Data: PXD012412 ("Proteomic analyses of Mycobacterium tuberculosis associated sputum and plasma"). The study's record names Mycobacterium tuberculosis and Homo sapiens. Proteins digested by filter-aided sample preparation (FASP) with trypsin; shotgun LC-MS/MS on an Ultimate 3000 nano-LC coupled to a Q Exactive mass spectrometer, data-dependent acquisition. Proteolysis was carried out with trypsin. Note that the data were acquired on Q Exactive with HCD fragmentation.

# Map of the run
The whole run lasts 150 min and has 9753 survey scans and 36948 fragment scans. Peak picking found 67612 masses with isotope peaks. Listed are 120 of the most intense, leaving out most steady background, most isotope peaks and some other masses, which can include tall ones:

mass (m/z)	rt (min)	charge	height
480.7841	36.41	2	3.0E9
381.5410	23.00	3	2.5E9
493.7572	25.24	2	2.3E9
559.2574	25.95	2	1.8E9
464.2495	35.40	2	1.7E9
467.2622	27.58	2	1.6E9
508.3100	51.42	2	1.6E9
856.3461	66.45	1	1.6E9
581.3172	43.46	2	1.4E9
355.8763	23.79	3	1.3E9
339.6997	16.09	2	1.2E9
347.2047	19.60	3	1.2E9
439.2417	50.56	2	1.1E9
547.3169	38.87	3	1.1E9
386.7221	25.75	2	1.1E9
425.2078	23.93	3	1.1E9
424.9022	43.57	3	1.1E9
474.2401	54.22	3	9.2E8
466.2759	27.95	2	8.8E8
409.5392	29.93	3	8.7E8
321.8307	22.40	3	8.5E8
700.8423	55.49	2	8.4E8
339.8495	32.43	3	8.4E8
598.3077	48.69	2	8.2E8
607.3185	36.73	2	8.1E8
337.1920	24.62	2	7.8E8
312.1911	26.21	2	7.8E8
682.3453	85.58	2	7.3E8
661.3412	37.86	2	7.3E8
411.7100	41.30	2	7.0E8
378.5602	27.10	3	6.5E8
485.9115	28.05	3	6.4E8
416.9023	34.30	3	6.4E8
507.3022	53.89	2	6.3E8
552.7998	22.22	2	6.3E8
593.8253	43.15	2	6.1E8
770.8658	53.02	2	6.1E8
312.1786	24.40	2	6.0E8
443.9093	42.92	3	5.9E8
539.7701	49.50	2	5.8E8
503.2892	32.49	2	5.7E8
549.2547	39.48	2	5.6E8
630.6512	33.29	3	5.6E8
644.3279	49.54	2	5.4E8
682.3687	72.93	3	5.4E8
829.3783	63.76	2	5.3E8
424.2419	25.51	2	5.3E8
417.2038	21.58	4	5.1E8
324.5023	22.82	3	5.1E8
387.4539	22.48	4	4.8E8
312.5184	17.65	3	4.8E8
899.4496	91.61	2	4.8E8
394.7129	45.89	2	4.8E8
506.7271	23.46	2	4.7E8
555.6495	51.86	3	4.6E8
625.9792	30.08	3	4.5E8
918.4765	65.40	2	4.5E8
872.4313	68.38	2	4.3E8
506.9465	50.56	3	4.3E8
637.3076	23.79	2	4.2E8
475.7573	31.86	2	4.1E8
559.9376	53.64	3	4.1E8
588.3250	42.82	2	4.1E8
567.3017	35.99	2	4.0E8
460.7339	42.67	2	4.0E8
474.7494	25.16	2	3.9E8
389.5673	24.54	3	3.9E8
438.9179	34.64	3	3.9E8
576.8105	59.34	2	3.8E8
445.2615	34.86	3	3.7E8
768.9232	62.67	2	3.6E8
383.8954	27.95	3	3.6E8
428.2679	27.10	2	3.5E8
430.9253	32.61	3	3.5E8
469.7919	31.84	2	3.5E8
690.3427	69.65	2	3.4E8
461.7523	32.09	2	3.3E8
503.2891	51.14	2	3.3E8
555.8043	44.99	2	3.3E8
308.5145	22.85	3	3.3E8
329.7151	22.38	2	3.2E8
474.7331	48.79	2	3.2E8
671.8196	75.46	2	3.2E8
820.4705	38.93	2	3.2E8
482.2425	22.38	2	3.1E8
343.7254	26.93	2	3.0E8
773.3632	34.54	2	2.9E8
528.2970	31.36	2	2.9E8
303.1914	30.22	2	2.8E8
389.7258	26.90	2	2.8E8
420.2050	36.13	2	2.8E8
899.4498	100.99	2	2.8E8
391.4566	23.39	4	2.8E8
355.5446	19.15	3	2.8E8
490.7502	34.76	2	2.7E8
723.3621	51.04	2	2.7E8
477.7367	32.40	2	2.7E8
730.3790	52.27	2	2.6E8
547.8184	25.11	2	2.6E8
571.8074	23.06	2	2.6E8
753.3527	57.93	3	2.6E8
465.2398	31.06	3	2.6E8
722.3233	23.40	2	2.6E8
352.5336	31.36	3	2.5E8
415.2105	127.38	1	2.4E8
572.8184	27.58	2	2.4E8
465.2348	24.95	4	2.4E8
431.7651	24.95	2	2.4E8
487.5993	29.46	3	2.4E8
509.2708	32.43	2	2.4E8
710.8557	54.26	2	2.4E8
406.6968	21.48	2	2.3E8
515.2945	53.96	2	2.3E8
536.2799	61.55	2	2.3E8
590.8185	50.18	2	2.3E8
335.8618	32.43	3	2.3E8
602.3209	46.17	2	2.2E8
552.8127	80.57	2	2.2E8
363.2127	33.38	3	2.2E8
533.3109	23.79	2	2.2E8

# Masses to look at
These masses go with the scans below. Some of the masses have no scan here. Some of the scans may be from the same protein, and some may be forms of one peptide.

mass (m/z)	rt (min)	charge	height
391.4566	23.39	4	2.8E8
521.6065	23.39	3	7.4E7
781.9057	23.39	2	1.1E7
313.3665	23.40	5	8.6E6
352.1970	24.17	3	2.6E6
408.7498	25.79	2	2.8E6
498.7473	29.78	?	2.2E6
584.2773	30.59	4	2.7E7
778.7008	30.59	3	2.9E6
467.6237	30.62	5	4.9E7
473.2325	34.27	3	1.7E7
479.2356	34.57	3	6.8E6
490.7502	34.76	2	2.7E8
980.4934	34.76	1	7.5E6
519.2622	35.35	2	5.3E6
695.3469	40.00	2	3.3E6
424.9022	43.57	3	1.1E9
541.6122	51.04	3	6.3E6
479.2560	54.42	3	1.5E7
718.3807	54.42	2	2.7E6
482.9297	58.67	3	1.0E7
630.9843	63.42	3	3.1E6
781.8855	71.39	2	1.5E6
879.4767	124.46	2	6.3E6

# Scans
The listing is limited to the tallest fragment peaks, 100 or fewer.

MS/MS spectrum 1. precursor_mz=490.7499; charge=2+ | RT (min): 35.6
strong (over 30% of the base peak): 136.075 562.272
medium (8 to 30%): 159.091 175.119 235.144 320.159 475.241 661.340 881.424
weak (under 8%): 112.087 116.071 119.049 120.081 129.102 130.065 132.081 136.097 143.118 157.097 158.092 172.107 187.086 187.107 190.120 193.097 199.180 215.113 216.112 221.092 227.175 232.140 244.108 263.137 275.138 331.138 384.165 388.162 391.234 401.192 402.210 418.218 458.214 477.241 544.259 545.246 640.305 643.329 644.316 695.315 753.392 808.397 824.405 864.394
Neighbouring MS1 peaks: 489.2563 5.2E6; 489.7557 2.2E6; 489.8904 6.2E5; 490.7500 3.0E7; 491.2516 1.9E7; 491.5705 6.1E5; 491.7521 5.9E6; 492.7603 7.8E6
Proposed sequence: VGYVSGWGR
Reliability: 0.99
What each peak is:
112.087 immonium R-NH3
129.102 a2
136.075 immonium Y
157.097 b2
158.092 y1-NH3
159.091 immonium W
175.119 y1
187.107 int(VS)
193.097 int(GY-CO)
215.113 y2-NH3
216.112 int(GW-CO)
221.092 int(GY)
232.140 y2
235.144 int(YV-CO)
244.108 int(GW)
263.137 int(YV)
320.159 b3
331.138 int(SGW)
388.162 int(SGWG)
401.192 y3-NH3
418.218 y3
458.214 y4-NH3
475.241 y4
544.259 y5-H2O
545.246 y5-NH3
562.272 y5
643.329 y6-H2O
644.316 y6-NH3
661.340 y6
824.405 y7
864.394 y8-NH3
881.424 y8

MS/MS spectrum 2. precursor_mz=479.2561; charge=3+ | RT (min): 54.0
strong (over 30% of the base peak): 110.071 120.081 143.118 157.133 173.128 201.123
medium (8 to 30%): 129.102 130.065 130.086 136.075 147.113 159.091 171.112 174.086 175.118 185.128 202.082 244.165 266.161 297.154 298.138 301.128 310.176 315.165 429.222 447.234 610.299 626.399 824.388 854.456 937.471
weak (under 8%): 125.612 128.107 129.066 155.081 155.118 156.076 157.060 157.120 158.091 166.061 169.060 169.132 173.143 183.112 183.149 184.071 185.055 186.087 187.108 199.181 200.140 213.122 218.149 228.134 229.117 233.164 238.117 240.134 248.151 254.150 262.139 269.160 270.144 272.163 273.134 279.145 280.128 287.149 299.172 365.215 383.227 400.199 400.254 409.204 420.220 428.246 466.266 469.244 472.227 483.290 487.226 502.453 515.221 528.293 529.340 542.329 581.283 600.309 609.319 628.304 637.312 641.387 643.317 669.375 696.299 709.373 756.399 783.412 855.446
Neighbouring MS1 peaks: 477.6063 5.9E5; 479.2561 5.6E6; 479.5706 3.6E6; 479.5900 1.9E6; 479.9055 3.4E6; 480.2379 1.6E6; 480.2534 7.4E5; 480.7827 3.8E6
Proposed sequence: ALNSIIDVYHKY
Reliability: 0.95
What each peak is:
110.071 immonium H
136.075 immonium Y
157.133 a2
185.128 b2
297.154 int(LNS-H2O)
299.172 b3
310.176 y2
315.165 int(LNS)
400.199 int(VYH)
428.246 int(LNSI)
429.222 y3-H2O
447.234 y3
469.244 y7^2
515.221 int(DVYH)
528.293 int(VYHK)
610.299 y4
709.373 y5
824.388 y6
937.471 y7

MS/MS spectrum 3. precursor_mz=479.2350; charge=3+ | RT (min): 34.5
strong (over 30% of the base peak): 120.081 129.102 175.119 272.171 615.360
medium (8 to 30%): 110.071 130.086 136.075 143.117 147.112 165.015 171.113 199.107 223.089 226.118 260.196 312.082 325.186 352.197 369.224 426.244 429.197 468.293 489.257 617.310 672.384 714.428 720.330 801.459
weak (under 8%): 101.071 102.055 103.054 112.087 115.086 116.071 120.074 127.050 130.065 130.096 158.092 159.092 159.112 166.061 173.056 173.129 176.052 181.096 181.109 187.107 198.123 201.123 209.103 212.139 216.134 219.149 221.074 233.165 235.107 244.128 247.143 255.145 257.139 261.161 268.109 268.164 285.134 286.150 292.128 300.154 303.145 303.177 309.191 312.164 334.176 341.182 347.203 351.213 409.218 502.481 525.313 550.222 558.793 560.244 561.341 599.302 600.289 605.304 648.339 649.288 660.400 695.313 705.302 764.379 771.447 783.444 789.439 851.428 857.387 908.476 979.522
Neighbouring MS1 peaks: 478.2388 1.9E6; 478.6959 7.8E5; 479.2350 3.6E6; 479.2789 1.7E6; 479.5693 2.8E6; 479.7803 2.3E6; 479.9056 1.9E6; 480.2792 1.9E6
Proposed sequence: GN[Deamidated]FHAVYRDDLK
Reliability: 0.75
What each peak is:
110.071 immonium H
112.087 immonium R-NH3
120.081 immonium F
129.102 y1-H2O
130.086 y1-NH3
136.075 immonium Y
147.112 y1
173.056 b2
260.196 y2
292.128 a3
558.793 y9^2
908.476 y7
979.522 y8

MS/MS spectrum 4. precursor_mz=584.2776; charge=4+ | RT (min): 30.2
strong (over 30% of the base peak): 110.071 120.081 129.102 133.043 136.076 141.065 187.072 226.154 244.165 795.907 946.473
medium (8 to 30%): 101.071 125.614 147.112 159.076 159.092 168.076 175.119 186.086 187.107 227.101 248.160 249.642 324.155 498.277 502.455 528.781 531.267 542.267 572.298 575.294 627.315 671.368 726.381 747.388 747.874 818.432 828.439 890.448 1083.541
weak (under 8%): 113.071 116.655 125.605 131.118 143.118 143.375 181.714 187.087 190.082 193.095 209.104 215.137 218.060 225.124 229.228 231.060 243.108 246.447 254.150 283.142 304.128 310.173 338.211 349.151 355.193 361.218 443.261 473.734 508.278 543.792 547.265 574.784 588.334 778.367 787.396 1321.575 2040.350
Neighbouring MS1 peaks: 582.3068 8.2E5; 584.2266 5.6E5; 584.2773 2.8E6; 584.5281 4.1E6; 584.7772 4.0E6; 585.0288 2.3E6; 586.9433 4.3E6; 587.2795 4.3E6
Proposed sequence: ADDGC[Carbamidomethyl]PKPPEIAHGYVEHSVR
Reliability: 0.99
What each peak is:
110.071 immonium H
133.043 immonium C(cam)
136.076 immonium Y
159.076 a2
175.119 y1
187.072 b2
249.642 y4^2
324.155 int(PPE)
361.218 y3
473.734 y8^2
498.277 y4
508.278 int(PPEIA)
542.267 y9^2
627.315 y5
726.381 y6
747.388 y13^2
787.396 y14-NH3^2
795.907 y14^2
946.473 y8
1083.541 y9

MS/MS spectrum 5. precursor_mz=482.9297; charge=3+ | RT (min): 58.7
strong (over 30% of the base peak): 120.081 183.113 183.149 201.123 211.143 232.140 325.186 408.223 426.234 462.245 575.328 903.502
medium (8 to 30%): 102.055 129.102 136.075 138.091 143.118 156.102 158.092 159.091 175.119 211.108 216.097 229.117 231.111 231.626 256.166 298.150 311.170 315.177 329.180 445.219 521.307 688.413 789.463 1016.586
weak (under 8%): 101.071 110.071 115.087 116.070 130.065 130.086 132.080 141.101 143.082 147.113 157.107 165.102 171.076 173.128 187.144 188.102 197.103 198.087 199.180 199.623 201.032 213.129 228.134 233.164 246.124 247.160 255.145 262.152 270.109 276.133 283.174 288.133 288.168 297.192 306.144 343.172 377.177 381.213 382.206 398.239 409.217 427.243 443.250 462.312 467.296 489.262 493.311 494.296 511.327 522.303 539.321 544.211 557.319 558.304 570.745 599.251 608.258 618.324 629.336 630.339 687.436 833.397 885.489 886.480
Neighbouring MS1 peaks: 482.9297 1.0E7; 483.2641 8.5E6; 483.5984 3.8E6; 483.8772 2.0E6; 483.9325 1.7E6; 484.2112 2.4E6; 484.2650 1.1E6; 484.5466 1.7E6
Proposed sequence: AAYRIGQVQDIGR
Reliability: 0.80
What each peak is:
101.071 immonium Q
115.087 a2
136.075 immonium Y
143.082 b2
157.107 y1-H2O
158.092 y1-NH3
175.119 y1
231.626 b4^2
232.140 y2
288.133 b3-H2O
288.168 b5^2
306.144 b3
398.239 int(IGQV)
408.223 y7^2
445.219 b4-NH3
462.245 b4
557.319 b5-H2O
558.304 b5-NH3
575.328 b5

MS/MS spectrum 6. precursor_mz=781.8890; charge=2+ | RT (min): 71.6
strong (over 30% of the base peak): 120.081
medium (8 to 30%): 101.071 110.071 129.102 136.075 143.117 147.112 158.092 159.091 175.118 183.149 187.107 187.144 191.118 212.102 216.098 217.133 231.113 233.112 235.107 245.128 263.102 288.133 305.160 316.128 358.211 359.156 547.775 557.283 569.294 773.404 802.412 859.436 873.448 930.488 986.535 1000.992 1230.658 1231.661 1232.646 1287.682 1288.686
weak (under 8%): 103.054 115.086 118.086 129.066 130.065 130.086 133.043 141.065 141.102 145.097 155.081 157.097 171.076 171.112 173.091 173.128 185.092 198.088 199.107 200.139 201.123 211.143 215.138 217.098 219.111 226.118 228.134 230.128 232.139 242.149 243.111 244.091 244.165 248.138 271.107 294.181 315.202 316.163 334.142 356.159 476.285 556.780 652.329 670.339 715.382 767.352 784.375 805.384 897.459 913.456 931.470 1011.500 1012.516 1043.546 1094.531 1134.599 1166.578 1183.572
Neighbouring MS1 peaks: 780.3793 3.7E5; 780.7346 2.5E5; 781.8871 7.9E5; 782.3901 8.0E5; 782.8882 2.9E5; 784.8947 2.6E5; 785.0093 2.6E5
Proposed sequence: KDDPLTNLNTAFDV
Reliability: 0.98
What each peak is:
118.086 y1
120.081 immonium F
226.118 b2-H2O
233.112 y2
359.156 b3
547.775 b10-H2O^2
556.780 b10^2
569.294 b5
652.329 b6-H2O
670.339 b6
767.352 b7-NH3
784.375 b7
897.459 b8
1011.500 b9
1094.531 b10-H2O
1166.578 b11-NH3
1183.572 b11

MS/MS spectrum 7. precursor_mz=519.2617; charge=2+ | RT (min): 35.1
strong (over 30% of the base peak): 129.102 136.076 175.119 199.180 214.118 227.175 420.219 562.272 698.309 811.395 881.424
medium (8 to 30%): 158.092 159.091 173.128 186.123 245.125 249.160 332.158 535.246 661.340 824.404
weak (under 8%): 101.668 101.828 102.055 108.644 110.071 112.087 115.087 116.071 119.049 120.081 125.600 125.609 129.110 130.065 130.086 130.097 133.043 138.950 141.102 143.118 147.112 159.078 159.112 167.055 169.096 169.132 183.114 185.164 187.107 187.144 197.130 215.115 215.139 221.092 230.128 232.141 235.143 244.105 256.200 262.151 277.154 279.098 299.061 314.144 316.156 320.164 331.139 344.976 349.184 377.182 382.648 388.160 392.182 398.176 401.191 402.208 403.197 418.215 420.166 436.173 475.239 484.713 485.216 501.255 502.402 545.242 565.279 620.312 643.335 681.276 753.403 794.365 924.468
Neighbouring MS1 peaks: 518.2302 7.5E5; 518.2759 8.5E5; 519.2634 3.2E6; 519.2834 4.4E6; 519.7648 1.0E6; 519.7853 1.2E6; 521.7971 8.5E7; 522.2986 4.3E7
Relative to scan 1, this peptide measures about 57.02 Da heavier. The peaks in common include scan 1's y1, y2, y3, y4, y5, y6, y7 and y8. Shifted by that mass: that scan's b2 to 214.118, b3 to 377.182.
Proposed sequence: [Carbamidomethyl]-VGYVSGWGR
Reliability: 0.85
What each peak is:
112.087 immonium R-NH3
129.102 a1
136.076 immonium Y
158.092 y1-NH3
159.091 immonium W
159.112 int(VS-CO)
169.096 int(VS-H2O)
175.119 y1
186.123 a2
187.107 int(VS)
214.118 b2
215.115 y2-NH3
221.092 int(GY)
232.141 y2
244.105 int(GW)
331.139 int(SGW)
349.184 a3
377.182 b3
388.160 int(SGWG)
401.191 y3-NH3
418.215 y3
475.239 y4
545.242 y5-NH3
562.272 y5
643.335 y6-H2O
661.340 y6
824.404 y7
881.424 y8

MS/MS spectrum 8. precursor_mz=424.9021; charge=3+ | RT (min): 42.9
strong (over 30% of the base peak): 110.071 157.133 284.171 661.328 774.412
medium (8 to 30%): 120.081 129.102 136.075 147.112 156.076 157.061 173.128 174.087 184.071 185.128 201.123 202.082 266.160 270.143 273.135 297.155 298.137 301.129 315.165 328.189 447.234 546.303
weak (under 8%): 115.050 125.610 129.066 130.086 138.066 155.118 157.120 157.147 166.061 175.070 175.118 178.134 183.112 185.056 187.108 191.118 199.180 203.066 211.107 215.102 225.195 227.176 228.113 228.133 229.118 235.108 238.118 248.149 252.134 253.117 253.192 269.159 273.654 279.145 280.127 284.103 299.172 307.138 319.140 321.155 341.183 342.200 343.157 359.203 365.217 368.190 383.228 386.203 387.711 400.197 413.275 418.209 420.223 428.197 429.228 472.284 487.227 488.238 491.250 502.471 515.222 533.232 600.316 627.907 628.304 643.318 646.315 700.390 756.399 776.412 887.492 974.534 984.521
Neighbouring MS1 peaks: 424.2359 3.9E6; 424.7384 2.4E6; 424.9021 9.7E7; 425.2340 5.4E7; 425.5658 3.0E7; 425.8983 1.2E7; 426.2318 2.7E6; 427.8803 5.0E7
Relative to scan 2, this peptide measures about 163.06 Da lighter. Recurring here: scan 2's b2 and b3. Moved by the same mass: that scan's y2 to 147.112 (y1 here), y3 to 284.171 (y2 here), y4 to 447.234 (y3 here), y5 to 546.303 (y4 here), y6 to 661.328 (y5 here).
Proposed sequence: ALNSIIDVYHK
Reliability: 0.99
What each peak is:
110.071 immonium H
129.102 y1-H2O
130.086 y1-NH3
136.075 immonium Y
147.112 y1
157.133 a2
173.128 int(SI-CO)
174.087 int(NS-CO)
183.112 int(SI-H2O)
184.071 int(NS-H2O)
185.128 b2
187.108 int(DV-CO)
199.180 int(II-CO)
201.123 int(SI)
202.082 int(NS)
215.102 int(DV)
227.176 int(II)
228.133 int(LN)
229.118 int(ID)
266.160 y2-H2O
273.135 int(YH-CO)
273.654 y4^2
284.171 y2
297.155 int(LNS-H2O)
299.172 b3
301.129 int(YH)
315.165 int(LNS)
328.189 int(IDV)
342.200 int(IID)
368.190 b4-H2O
386.203 b4
387.711 y6^2
400.197 int(VYH)
447.234 y3
491.250 int(IDVY)
515.222 int(DVYH)
546.303 y4
643.318 y5-H2O
661.328 y5
756.399 y6-H2O
774.412 y6
887.492 y7
974.534 y8

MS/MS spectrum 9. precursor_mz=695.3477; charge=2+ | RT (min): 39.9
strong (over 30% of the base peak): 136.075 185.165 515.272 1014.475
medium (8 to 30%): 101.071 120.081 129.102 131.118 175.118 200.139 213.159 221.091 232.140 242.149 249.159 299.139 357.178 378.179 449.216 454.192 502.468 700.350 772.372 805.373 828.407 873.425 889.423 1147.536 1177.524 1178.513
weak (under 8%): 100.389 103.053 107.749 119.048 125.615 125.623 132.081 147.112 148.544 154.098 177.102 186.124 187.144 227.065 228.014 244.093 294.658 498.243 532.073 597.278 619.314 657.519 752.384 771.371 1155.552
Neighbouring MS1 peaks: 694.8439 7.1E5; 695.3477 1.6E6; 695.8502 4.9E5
Proposed sequence: VLYGEQGQPWGR
Reliability: 0.99
What each peak is:
101.071 immonium Q
136.075 immonium Y
175.118 y1
185.165 a2
213.159 b2
221.091 int(YG)
232.140 y2
498.243 y4-NH3
515.272 y4
700.350 y6
828.407 y7
1014.475 y9
1177.524 y10

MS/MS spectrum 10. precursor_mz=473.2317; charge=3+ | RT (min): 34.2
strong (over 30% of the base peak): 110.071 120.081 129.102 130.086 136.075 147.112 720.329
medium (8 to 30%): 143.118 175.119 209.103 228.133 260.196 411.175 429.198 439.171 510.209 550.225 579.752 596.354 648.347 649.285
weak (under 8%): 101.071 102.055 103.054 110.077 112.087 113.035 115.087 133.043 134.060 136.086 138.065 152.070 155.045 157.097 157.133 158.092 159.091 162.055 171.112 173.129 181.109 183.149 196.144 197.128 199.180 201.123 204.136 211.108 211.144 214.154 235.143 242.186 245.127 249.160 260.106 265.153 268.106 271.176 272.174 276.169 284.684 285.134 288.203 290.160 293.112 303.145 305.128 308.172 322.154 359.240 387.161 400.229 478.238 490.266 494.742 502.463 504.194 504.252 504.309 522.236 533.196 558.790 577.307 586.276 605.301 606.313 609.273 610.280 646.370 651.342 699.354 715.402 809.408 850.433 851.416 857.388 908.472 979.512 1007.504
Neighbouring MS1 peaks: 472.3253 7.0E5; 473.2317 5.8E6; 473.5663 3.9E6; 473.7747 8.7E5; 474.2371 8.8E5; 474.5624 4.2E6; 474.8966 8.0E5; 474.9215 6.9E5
Proposed sequence: GN[Ammonia-loss]FHAVYRDDLK
Reliability: 0.70
What each peak is:
110.071 immonium H
112.087 immonium R-NH3
120.081 immonium F
129.102 y1-H2O
130.086 y1-NH3
136.075 immonium Y
143.118 int(AV-CO)
147.112 y1
155.045 b2
171.112 int(AV)
181.109 int(HA-CO)
209.103 int(HA)
242.186 y2-H2O
260.196 y2
285.134 int(FH)
308.172 int(HAV)
387.161 int(RDD)
411.175 a4
439.171 b4
490.266 y8^2
510.209 b5
522.236 b9^2
550.225 int(YRDD)
558.790 y9^2
579.752 b10^2
609.273 b6
809.408 y6
908.472 y7
979.512 y8

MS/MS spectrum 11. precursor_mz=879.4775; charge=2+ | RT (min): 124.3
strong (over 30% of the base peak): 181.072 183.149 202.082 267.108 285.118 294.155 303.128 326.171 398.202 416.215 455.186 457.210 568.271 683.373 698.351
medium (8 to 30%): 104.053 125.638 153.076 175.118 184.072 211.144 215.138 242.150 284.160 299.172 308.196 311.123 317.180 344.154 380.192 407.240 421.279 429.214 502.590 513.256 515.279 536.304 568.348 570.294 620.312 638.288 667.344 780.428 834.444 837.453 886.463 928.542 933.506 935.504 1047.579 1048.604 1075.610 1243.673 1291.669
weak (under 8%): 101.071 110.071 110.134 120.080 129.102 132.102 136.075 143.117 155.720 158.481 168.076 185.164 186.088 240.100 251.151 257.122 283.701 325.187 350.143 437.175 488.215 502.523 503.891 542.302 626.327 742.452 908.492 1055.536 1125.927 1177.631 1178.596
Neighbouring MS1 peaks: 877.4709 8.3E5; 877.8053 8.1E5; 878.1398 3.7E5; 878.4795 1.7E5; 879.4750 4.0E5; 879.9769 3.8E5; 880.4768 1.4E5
Proposed sequence: NSTIVFPLPIDMLQGI
Reliability: 0.80
What each peak is:
101.071 immonium Q
104.053 immonium M
120.080 immonium F
132.102 y1
184.072 b2-H2O
202.082 b2
285.118 b3-H2O
299.172 y3-H2O
303.128 b3
308.196 int(PLP)
317.180 y3
326.171 int(PID)
398.202 b4-H2O
416.215 b4
421.279 int(PLPI)
457.210 int(PIDM)
488.215 int(DMLQ)
515.279 b5
536.304 int(PLPID)
570.294 int(PIDML)
667.344 int(PLPIDM)
698.351 int(PIDMLQ)
886.463 y8
1243.673 y11

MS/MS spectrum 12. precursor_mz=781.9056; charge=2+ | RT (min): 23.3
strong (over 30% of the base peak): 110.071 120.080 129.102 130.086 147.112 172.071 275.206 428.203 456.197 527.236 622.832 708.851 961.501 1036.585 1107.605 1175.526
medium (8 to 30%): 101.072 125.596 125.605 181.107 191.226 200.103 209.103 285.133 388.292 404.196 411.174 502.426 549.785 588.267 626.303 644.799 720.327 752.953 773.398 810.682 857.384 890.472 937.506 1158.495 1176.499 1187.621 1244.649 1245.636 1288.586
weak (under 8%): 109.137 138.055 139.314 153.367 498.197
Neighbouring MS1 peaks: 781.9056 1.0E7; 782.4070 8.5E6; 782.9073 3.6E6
Proposed sequence: GNFHAVYRDDLKK
Reliability: 0.99
What each peak is:
110.071 immonium H
120.080 immonium F
129.102 y1-H2O
130.086 y1-NH3
147.112 y1
172.071 b2
181.107 int(HA-CO)
209.103 int(HA)
275.206 y2
285.133 int(FH)
388.292 y3
428.203 a4
456.197 b4
527.236 b5
588.267 b10^2
622.832 y10^2
626.303 b6
644.799 b11^2
708.851 b12^2
773.398 precursor-NH3^2
937.506 y7
1036.585 y8
1107.605 y9
1158.495 b10-NH3
1175.526 b10
1288.586 b11

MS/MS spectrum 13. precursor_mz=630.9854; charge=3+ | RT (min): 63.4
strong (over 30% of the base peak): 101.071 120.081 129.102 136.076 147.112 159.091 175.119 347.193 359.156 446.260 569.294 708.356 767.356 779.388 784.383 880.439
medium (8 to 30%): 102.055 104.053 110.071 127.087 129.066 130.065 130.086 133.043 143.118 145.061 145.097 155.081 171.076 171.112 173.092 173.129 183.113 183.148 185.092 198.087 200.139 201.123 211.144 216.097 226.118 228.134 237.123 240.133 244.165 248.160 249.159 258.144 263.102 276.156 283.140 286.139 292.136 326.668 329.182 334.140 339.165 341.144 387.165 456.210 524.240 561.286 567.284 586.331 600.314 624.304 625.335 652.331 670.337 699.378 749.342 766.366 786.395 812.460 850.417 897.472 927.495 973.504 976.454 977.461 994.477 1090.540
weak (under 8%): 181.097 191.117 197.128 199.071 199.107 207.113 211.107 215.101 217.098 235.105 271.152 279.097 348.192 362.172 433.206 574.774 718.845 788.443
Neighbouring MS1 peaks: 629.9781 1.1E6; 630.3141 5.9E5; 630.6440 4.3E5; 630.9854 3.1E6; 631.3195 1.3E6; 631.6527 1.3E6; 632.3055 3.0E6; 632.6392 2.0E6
Compared with scan 6, this peptide measures about 328.17 Da heavier. Shared peaks include scan 6's b3, b5, b6, b7 and b8. Moved by the same mass: that scan's y1 to 446.260 (y4 here), y2 to 561.286 (y5 here).
Proposed sequence: KDDPLTNLNTAFDVAEK
Reliability: 0.99
What each peak is:
102.055 immonium E
120.081 immonium F
129.102 y1-H2O
130.086 y1-NH3
145.097 int(TA-CO)
147.112 y1
155.081 int(TA-H2O)
171.076 b3-H2O^2
173.092 int(TA)
183.148 int(PL-CO)
198.087 int(TN-H2O)
200.139 int(NL-CO)
211.144 int(PL)
215.101 int(DV)
216.097 int(TN)
217.098 int(TN) 13C
226.118 b2-H2O
228.134 int(NL)
235.105 int(FD-CO)
258.144 y2-H2O
263.102 int(FD)
276.156 y2
286.139 int(DVA)
326.668 b6-H2O^2
329.182 y3-H2O
334.140 int(AFD)
341.144 b3-H2O
347.193 y3
359.156 b3
362.172 int(FDV)
433.206 int(AFDV)
446.260 y4
456.210 b4
561.286 y5
569.294 b5
652.331 b6-H2O
670.337 b6
708.356 y6
766.366 b7-H2O
767.356 b7-NH3
779.388 y7
784.383 b7
880.439 y8
897.472 b8
977.461 y9-NH3
994.477 y9
1090.540 y10-NH3
Probable second peptide in the scan: VAYDLVYYVR (2+), giving b2 171.112, y1 175.119, y4 600.314, y5 699.378, y6 812.460, y7 927.495

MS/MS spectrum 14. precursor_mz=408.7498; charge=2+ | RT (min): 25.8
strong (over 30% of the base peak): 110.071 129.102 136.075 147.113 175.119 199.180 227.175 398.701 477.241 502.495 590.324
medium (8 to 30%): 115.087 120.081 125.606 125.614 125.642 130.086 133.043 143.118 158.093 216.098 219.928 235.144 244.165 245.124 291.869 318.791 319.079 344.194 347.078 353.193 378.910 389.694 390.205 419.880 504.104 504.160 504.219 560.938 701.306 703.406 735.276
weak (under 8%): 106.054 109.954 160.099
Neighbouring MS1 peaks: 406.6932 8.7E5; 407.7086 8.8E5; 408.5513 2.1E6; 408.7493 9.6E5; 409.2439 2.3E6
Proposed sequence: LLIGASSR
Reliability: 0.40
Other possibilities: LLLSQSR (prob. 0.20); LLLAGSSR (prob. 0.20)
What each peak is, taking the likeliest candidate:
158.093 y1-NH3
175.119 y1
199.180 a2
216.098 int(GAS)
227.175 b2
245.124 y2-NH3
477.241 y5
590.324 y6
703.406 y7

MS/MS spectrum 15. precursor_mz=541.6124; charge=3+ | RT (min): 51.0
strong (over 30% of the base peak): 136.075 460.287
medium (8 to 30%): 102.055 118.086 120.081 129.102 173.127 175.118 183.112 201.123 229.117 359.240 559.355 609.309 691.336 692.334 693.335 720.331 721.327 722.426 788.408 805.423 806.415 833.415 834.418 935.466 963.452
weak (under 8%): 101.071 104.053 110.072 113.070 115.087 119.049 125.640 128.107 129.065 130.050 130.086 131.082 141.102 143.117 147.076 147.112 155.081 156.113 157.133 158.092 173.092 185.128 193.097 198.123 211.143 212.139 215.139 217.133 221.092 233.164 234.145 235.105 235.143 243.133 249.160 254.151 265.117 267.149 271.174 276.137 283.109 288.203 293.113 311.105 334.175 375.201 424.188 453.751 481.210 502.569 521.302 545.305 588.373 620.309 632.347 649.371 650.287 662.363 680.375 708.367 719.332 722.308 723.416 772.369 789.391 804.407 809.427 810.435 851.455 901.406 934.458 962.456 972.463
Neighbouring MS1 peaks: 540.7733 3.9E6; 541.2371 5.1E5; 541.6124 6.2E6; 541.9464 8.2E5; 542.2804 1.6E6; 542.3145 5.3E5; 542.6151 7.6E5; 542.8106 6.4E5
Proposed sequence: KM[Oxidation]YLGYEYVTAIR
Reliability: 0.99
What each peak is:
102.055 immonium E
104.053 immonium M
136.075 immonium Y
158.092 y1-NH3
175.118 y1
212.139 b2-CH4SO
271.174 y2-NH3
276.137 b2
288.203 y2
334.175 int(YLG)
359.240 y3
375.201 b3-CH4SO
424.188 int(M[Oxidation]YL)
460.287 y4
481.210 int(M[Oxidation]YLG)
545.305 b5-CH4SO
559.355 y5
609.309 b5
708.367 b6-CH4SO
772.369 b6
851.455 y7
901.406 b7

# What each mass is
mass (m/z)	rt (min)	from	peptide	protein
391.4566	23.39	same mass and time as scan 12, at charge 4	GNFHAVYRDDLKK	S100A8
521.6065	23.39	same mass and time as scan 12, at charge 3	GNFHAVYRDDLKK	S100A8
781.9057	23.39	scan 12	GNFHAVYRDDLKK	S100A8
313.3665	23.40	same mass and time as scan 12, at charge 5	GNFHAVYRDDLKK	S100A8
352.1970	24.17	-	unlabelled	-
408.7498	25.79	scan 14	LLIGASSR (only a guess)	-
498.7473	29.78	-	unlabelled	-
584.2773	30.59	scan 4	ADDGC[Carbamidomethyl]PKPPEIAHGYVEHSVR	HP
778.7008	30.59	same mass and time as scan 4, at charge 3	ADDGC[Carbamidomethyl]PKPPEIAHGYVEHSVR	HP
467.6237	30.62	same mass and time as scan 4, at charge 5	ADDGC[Carbamidomethyl]PKPPEIAHGYVEHSVR	HP
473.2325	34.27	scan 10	GN[Ammonia-loss]FHAVYRDDLK (uncertain)	S100A8, if the peptide is right
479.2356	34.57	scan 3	GN[Deamidated]FHAVYRDDLK (uncertain)	S100A8, if the peptide is right
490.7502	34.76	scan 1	VGYVSGWGR	HP
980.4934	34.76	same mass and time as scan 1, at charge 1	VGYVSGWGR	HP
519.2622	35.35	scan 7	[Carbamidomethyl]-VGYVSGWGR	HP
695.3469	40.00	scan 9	VLYGEQGQPWGR	ITGAM
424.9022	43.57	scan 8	ALNSIIDVYHK	S100A8
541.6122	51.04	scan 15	KM[Oxidation]YLGYEYVTAIR	TF
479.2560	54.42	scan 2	ALNSIIDVYHKY	S100A8
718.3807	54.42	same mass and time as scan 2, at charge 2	ALNSIIDVYHKY	S100A8
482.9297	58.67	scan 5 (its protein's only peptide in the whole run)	AAYRIGQVQDIGR (uncertain)	oxc, if the peptide is right (rests on one peptide)
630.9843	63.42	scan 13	KDDPLTNLNTAFDVAEK	ACTN1
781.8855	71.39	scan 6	KDDPLTNLNTAFDV	ACTN1
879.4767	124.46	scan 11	NSTIVFPLPIDMLQGI (uncertain)	STOM, if the peptide is right

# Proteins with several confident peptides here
- Scans 1, 4 and 7: 2 peptides of Haptoglobin (HP, P00738). These scans cover residues 29-49 and 278-286 of its 406 residues.
- Scans 2, 8 and 12: 3 peptides of Protein S100-A8 (S100A8, P05109). These scans cover residues 8-19 and 24-36 of its 93 residues. Scans 3 and 10 may belong here too.
- Scans 6 and 13: 2 peptides of Alpha-actinin-1 (ACTN1, P12814). These scans cover residues 198-214 of its 892 residues.